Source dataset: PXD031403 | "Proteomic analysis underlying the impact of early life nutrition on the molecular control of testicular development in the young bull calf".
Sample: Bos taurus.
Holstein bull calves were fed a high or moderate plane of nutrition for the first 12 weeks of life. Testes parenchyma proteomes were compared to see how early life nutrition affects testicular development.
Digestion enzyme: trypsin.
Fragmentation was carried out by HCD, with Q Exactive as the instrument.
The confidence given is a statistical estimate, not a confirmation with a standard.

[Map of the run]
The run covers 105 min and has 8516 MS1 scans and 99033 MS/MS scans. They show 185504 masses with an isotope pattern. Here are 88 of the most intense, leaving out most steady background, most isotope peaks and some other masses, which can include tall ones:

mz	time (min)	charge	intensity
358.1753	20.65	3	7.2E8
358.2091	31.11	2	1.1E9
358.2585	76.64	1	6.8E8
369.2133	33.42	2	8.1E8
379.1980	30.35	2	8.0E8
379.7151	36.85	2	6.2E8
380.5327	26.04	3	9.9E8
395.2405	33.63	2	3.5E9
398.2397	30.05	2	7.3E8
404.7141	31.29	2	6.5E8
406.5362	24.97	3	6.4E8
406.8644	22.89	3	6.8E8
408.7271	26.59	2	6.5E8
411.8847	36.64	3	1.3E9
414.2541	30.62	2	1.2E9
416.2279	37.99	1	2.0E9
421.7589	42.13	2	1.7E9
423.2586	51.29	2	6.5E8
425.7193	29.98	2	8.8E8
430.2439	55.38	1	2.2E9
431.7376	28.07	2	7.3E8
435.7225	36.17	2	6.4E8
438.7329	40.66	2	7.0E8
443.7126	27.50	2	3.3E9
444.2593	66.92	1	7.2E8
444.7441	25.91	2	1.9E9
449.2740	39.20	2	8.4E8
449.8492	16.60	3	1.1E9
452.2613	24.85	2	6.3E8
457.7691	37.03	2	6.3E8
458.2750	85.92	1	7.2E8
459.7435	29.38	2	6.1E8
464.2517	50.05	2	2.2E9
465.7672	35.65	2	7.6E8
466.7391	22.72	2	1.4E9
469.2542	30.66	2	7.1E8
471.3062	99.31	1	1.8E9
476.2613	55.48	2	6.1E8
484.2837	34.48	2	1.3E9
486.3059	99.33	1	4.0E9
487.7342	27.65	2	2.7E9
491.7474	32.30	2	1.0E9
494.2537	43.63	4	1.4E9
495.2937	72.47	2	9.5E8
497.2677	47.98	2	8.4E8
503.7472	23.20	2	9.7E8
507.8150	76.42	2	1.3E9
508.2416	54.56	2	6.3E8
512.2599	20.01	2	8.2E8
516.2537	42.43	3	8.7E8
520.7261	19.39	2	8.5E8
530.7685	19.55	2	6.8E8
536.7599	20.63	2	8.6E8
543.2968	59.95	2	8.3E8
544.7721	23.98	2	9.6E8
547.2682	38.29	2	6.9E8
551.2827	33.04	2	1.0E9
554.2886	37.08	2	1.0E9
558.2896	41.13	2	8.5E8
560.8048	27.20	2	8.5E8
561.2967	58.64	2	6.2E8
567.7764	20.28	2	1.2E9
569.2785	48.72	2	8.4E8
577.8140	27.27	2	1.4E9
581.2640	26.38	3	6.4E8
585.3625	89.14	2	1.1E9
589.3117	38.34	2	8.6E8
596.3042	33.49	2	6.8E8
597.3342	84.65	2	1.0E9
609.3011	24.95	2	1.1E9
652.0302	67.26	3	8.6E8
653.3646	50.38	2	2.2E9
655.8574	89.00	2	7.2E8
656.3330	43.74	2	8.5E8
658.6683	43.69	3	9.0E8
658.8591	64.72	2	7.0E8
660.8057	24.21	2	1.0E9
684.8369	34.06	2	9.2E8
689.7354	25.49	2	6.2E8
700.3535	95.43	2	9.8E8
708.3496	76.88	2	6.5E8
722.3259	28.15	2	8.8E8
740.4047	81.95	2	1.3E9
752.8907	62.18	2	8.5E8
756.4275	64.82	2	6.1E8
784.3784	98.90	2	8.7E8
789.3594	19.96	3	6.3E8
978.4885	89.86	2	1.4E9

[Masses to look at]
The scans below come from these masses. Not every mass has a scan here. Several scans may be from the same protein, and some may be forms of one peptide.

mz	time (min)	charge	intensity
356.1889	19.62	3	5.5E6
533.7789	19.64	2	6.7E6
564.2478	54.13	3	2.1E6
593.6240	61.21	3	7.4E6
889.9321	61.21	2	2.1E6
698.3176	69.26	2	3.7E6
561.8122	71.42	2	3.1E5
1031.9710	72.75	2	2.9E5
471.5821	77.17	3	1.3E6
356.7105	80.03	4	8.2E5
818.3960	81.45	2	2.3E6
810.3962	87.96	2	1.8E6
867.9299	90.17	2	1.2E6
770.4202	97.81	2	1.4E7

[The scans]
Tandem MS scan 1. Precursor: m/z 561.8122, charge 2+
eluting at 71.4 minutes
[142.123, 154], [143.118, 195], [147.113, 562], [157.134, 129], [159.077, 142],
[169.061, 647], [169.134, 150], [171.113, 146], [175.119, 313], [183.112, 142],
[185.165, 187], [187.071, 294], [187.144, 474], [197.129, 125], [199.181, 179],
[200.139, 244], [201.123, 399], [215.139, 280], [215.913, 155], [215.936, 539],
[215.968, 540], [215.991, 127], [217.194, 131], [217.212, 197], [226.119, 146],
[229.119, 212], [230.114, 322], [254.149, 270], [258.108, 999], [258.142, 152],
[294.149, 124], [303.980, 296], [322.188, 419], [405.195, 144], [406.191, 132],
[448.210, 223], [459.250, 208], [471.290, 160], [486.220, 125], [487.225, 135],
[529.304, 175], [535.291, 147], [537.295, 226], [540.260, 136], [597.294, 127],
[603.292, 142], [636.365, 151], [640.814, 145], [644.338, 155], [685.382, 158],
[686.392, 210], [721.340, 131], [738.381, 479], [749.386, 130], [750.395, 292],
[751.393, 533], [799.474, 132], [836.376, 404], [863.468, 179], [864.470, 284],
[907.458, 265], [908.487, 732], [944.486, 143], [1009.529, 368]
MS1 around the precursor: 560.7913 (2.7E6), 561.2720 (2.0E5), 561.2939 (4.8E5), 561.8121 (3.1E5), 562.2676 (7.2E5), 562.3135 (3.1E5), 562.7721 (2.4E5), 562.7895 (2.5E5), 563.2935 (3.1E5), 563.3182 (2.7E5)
Explained peaks:
  175.12 y1
  187.14 a2
  197.13 b2-H2O
  215.14 b2
  254.15 b3-H2O
  322.19 y2
  738.38 y6
  908.49 y8
  1009.53 y9
Leading candidate: ITGLSTIDFR
ID confidence: near certain

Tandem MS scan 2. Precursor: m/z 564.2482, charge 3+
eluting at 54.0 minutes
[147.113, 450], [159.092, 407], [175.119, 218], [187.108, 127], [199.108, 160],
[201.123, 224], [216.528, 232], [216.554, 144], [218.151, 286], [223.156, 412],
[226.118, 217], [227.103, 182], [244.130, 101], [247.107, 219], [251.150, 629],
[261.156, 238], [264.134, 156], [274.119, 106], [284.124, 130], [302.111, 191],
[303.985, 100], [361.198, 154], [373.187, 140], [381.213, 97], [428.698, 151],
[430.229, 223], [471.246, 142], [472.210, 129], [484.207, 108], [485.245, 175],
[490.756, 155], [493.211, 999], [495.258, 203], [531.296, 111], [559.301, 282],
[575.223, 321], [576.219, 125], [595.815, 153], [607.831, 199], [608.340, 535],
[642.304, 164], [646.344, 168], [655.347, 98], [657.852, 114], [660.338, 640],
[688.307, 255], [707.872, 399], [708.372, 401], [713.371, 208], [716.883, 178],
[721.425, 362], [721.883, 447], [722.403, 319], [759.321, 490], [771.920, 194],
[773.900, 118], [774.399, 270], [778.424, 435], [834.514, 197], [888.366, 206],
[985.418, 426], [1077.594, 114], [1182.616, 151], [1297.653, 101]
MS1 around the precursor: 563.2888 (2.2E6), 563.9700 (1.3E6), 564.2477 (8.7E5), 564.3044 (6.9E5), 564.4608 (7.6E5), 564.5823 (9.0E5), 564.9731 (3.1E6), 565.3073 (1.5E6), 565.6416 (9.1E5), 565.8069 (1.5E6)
Explained peaks:
  159.09 imm(W)
  175.12 y1
  264.13 a2
  274.12 b2-H2O
  284.12 int PEG
  472.21 y3
  484.21 y8-H2O++
  493.21 y8++
  575.22 b4-H2O
  688.31 b5-H2O
  759.32 y6
  888.37 y7
  985.42 y8
Leading candidate: QYWDIPEGTEC[+57.0215]HR
ID confidence: very likely
Probably mixed in: FKAEHDQLLLNYAK/3 at m/z 563.97, with y1 147.11, y2 218.15, y3 381.21, y4 495.26, y5 608.34, y6 721.43, y7 834.51, y9 1077.59

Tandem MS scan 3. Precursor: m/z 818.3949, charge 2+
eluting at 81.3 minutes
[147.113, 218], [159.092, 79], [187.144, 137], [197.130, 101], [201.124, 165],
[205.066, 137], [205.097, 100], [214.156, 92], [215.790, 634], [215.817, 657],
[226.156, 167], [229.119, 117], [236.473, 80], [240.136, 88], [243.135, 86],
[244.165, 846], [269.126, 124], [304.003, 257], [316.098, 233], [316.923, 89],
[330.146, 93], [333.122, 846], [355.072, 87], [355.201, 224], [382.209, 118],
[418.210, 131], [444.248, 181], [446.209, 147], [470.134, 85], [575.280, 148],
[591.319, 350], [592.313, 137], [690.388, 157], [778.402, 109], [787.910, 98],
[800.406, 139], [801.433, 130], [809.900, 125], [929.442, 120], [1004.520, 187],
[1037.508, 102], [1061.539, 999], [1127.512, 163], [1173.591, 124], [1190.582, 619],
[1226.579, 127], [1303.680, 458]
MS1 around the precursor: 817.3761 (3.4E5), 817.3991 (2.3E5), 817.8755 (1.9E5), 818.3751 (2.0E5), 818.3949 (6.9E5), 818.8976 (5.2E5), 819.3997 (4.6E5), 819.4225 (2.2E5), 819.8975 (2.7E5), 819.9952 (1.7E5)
Explained peaks:
  147.11 y1
  159.09 imm(W)
  205.07 b2
  226.16 y2-H2O
  243.14 int LE
  244.17 y2
  269.13 b3-CH4SO
  316.10 b3-NH3
  333.12 b3
  355.20 y3-H2O
  382.21 b4-CH4SO
  444.25 y4
  446.21 b4
  591.32 y5
  690.39 y6
  1004.52 y8
  1061.54 y9
  1190.58 y10
  1303.68 y11
Leading candidate: M[+15.9949]GQLEGWQVFAEPK
ID confidence: near certain

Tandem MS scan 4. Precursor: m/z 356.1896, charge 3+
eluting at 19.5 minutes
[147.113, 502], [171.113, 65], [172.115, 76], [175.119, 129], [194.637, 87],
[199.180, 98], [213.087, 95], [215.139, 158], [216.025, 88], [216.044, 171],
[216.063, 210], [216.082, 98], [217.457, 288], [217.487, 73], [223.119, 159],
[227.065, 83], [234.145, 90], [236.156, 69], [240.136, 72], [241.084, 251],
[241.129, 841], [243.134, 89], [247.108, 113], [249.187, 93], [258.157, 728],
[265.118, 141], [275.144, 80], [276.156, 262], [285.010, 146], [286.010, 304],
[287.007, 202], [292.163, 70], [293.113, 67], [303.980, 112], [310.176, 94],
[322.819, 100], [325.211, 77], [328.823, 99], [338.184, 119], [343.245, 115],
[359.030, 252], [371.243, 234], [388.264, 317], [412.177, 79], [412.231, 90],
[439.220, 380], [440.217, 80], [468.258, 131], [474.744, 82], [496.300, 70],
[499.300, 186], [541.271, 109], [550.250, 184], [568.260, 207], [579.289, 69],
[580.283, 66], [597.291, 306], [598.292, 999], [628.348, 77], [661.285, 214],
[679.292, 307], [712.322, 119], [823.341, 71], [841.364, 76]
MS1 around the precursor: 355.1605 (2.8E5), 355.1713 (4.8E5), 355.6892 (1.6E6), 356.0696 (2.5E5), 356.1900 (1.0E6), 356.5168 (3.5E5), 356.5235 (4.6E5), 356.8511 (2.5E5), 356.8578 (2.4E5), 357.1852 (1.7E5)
Explained peaks:
  147.11 y1
  241.13 b2-NH3
  258.16 b2
  276.16 y2
  343.25 a3
  371.24 b3
  439.22 y3
  474.74 y7-NH3++
  499.30 b4
  550.25 y4-H2O
  568.26 y4
  628.35 b5
  679.29 y5-NH3
Leading candidate: TRIQEYEK
ID confidence: near certain

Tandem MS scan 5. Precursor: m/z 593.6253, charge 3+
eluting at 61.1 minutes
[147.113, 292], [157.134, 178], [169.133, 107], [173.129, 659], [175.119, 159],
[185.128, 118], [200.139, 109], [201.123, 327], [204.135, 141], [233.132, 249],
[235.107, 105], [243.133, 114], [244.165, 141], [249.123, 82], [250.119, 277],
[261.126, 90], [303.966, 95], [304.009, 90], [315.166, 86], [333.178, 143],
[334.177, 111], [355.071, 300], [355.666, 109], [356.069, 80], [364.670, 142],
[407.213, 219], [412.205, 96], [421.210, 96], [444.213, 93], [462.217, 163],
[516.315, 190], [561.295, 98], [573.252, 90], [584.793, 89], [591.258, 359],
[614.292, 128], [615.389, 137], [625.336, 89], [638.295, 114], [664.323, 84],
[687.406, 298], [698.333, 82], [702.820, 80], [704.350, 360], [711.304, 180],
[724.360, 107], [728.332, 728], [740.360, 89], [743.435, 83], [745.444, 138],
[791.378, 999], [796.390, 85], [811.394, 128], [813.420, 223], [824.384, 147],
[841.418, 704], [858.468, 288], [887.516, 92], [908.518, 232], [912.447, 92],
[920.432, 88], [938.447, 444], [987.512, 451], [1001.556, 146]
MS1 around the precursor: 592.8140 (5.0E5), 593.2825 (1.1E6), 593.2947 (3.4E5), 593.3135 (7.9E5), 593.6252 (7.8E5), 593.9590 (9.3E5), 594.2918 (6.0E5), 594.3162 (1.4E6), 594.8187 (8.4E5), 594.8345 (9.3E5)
Explained peaks:
  147.11 y1
  173.13 int SL-CO
  200.14 a2
  201.12 int SL
  204.14 y2
  235.11 int FS
  243.13 int LE
  315.17 y3-H2O
  333.18 y3
  355.67 b6-H2O++
  364.67 b6++
  412.21 b7-H2O++
  421.21 b7++
  444.21 y4-H2O
  462.22 y4
  573.25 y5-H2O
  591.26 y5
  614.29 b5
  704.35 y6
  711.30 b6-NH3
  728.33 b6
  791.38 y7
  813.42 a7
  824.38 b7-NH3
  841.42 b7
  920.43 y8-H2O
  938.45 y8
Leading candidate: QVRDDNLFSLEEEGK
ID confidence: near certain

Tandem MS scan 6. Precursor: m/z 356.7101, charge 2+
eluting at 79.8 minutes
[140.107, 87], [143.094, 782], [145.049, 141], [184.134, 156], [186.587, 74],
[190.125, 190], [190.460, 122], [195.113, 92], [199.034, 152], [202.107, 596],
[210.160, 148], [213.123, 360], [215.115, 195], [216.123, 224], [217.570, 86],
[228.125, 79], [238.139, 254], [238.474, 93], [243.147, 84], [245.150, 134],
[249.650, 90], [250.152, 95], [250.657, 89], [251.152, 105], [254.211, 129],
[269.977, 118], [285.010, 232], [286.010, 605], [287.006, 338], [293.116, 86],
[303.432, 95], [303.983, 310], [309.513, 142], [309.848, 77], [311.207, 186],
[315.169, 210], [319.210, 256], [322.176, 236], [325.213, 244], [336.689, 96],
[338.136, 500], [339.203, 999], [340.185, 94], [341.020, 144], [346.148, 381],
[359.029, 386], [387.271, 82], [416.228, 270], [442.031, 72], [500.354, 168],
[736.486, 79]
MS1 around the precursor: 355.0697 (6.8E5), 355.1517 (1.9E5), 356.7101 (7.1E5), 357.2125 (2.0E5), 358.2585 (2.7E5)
Explained peaks: -
Leading candidate: no reliable match

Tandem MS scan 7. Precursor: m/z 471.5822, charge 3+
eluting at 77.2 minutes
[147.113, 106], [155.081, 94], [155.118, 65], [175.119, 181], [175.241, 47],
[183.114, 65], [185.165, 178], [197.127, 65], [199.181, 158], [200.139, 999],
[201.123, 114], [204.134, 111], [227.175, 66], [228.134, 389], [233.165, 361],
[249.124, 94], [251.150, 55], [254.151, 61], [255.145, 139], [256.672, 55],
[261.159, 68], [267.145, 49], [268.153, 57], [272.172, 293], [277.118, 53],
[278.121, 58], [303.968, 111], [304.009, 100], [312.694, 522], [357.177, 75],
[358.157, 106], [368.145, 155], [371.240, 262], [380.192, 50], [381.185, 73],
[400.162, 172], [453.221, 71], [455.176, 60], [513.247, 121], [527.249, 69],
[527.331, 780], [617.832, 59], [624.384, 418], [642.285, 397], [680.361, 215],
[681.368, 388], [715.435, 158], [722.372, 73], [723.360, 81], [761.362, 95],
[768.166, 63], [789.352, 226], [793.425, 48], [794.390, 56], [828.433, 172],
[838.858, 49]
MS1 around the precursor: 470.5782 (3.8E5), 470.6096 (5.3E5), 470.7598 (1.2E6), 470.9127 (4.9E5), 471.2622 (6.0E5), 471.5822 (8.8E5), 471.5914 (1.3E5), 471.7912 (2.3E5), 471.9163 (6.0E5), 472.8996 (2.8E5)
Explained peaks:
  175.12 y1
  254.15 int PGV
  255.15 y2-NH3
  272.17 y2
  312.69 y6++
  371.24 y3
  380.19 int HLE
  400.16 b3
  513.25 b4
  527.33 y5
  624.38 y6
  642.29 b5
  761.36 a6
  789.35 b6
Leading candidate: FDHLEFPGVVPR
ID confidence: near certain

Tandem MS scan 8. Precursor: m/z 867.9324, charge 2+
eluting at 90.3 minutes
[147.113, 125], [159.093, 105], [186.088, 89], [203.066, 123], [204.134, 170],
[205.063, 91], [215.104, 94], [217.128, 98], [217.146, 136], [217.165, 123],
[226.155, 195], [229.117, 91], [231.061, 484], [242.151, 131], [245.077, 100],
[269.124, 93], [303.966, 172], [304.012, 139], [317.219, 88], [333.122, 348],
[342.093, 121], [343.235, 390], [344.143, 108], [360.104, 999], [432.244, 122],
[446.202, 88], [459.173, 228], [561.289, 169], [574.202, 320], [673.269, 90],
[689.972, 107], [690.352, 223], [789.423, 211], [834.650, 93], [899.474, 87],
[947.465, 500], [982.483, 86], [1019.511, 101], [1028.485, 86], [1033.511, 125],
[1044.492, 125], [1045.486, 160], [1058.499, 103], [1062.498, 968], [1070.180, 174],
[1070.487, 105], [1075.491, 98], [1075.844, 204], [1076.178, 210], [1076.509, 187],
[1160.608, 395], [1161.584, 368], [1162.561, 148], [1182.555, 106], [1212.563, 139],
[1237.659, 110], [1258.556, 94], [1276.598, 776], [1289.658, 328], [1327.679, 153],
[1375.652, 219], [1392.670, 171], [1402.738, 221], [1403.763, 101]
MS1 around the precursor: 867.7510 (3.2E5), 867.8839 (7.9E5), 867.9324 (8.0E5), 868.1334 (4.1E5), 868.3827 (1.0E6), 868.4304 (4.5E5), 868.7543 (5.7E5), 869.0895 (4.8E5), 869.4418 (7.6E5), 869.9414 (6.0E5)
Compared with scan 3, the neutral mass is about 99.08 Da heavier. Recurring here: that scan's b2, b3 and b4. Shifted by that mass: scan 3's y2 to 343.24 (y3 here), y9 to 1160.61 (y10 here), y10 to 1289.66 (y11 here), y11 to 1402.74 (y12 here).
Explained peaks:
  159.09 imm(W)
  205.06 b2
  269.12 b3-CH4SO
  333.12 b3
  343.24 y3
  446.20 b4
  1045.49 b9
  1160.61 y10
  1289.66 y11
  1402.74 y12
Leading candidate: M[+15.9949]GQLEGWQVFAEPKV
ID confidence: very likely

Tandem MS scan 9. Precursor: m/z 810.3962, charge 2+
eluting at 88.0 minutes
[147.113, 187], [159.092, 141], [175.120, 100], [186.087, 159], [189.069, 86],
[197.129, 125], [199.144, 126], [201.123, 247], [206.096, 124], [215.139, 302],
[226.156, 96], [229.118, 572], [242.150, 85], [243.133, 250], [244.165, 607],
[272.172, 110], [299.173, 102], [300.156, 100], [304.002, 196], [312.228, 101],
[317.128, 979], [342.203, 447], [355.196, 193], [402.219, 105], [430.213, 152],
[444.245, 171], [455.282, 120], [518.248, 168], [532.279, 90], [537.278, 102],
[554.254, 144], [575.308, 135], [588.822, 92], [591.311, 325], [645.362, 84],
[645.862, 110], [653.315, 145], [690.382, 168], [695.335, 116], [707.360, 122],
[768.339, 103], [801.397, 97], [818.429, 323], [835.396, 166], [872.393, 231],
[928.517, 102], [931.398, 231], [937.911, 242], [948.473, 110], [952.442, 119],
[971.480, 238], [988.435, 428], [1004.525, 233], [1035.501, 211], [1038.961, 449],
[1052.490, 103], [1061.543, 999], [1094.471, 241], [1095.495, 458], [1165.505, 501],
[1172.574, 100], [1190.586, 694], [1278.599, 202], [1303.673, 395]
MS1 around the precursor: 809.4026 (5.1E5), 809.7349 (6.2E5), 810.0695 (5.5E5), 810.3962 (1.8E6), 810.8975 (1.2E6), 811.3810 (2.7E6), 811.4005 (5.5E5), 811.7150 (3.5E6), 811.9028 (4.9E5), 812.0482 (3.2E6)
Against scan 3, the neutral mass is about 16.00 Da lighter. Shared peaks include scan 3's y2, y4, y5, y6, y8, y9, y10 and y11. Shifted by that mass: scan 3's b2 to 189.07, b3 to 317.13, b4 to 430.21.
Explained peaks:
  147.11 y1
  159.09 imm(W)
  186.09 int GQ
  189.07 b2
  215.14 int LE-CO
  226.16 y2-H2O
  242.15 int QL
  243.13 int LE
  244.17 y2
  299.17 int GQL
  300.16 int LEG
  317.13 b3
  355.20 y3-H2O
  402.22 a4
  430.21 b4
  444.25 y4
  591.31 y5
  690.38 y6
  707.36 y12-H2O++
  801.40 precursor-H2O++
  1004.53 y8
  1061.54 y9
  1172.57 y10-H2O
  1190.59 y10
  1303.67 y11
Leading candidate: MGQLEGWQVFAEPK
ID confidence: near certain

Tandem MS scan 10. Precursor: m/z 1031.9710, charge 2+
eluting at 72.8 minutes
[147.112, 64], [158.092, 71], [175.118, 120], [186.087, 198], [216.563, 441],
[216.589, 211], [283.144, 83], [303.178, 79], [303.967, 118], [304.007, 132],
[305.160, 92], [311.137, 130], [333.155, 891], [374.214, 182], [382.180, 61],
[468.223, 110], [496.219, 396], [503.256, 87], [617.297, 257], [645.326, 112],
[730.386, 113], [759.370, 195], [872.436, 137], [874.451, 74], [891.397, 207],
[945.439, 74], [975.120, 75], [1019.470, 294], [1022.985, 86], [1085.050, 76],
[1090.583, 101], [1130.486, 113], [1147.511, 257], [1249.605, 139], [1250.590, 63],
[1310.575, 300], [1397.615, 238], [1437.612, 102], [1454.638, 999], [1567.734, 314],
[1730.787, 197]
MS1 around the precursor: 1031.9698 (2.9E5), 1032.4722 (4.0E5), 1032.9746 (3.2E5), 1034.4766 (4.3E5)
Explained peaks:
  158.09 a2
  175.12 y1
  186.09 b2
  283.14 int FY-CO
  303.18 y2
  305.16 a3
  311.14 int FY
  333.16 b3
  374.21 y3
  468.22 a4
  496.22 b4
  503.26 y4
  617.30 y5
  730.39 y6
  1019.47 y8
  1130.49 y9-NH3
  1147.51 y9
  1310.58 y10
  1397.62 y11
  1437.61 y12-NH3
  1454.64 y12
  1567.73 y13
  1730.79 y14
Leading candidate: NAFYIGSYQQ[+0.9840]C[+57.0215]INEAQR
ID confidence: likely
Lower-ranked matches: NAFYIGSYQQC[+57.0215]IN[+0.9840]EAQR - long shot
Positional isomers that this scan does not fully resolve.

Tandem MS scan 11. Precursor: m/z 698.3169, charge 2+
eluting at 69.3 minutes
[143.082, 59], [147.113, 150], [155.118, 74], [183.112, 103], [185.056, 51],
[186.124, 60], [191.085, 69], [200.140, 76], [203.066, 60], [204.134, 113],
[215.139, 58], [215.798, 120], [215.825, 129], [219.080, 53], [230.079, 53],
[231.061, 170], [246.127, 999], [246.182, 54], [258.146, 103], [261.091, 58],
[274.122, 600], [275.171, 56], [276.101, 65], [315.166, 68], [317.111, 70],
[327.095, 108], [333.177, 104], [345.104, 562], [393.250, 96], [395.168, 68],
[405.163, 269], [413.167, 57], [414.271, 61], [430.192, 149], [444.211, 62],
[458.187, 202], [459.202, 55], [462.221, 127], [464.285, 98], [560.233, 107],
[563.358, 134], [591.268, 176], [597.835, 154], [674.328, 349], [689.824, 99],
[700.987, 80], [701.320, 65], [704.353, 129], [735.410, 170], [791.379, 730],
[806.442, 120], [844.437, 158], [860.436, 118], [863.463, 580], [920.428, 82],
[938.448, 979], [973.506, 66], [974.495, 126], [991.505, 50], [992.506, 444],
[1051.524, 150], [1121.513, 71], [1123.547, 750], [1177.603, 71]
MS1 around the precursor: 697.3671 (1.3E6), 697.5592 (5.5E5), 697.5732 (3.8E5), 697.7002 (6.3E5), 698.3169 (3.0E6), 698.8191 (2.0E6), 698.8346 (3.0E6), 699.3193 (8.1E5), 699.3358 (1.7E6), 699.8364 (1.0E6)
Relative to scan 5, this peptide measures about 383.23 Da lighter. The peaks in common include scan 5's y1, y2, y3, y4, y5, y6, y7 and y8. Moved by the same mass: that scan's b5 to 231.06 (b2 here), b6 to 345.10 (b3 here), b7 to 458.19 (b4 here).
Explained peaks:
  147.11 y1
  186.12 y2-H2O
  203.07 a2
  204.13 y2
  231.06 b2
  315.17 y3-H2O
  317.11 a3
  327.10 b3-H2O
  333.18 y3
  345.10 b3
  430.19 a4
  444.21 y4-H2O
  458.19 b4
  462.22 y4
  591.27 y5
  704.35 y6
  791.38 y7
  938.45 y8
  1051.52 y9
Leading candidate: DDNLFSLEEEGK
ID confidence: near certain
Probably mixed in: C[+57.0215]LMEGAGDVAFVK/2 at m/z 698.83, with y2 246.18, b2 274.12, y3 393.25, b3 405.16, y4 464.29, y5 563.36, y8 806.44, y9 863.46, y10 992.51, y11 1123.55

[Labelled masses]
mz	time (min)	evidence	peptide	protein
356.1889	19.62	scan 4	TRIQEYEK	ATP5PD
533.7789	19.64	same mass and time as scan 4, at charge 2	TRIQEYEK	ATP5PD
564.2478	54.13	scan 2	QYWDIPEGTEC[+57.0215]HR	NDUFA11
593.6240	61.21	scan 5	QVRDDNLFSLEEEGK	EMD
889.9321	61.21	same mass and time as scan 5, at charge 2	QVRDDNLFSLEEEGK	EMD
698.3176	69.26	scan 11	DDNLFSLEEEGK	EMD
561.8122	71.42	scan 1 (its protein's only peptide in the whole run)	ITGLSTIDFR	HMCN1 (rests on one peptide)
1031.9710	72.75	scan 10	NAFYIGSYQQ[+0.9840]C[+57.0215]INEAQR (site uncertain)	COPE
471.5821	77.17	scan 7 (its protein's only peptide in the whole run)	FDHLEFPGVVPR	ALG12 (rests on one peptide)
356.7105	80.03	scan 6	no label	-
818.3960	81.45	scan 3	M[+15.9949]GQLEGWQVFAEPK	NDUFA11
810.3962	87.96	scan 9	MGQLEGWQVFAEPK	NDUFA11
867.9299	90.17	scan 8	M[+15.9949]GQLEGWQVFAEPKV	NDUFA11
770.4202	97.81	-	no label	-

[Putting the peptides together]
- Scans 2, 3, 8 and 9: 3 peptides of NADH dehydrogenase [ubiquinone] 1 alpha subcomplex subunit 11 (NDUFA11, Q8HXG6). These scans cover residues 8-20 and 127-141 of its 141 residues.
- Scans 5 and 11: 2 peptides of EMD protein (EMD, Q3SX08). These scans cover residues 134-148 of its 261 residues.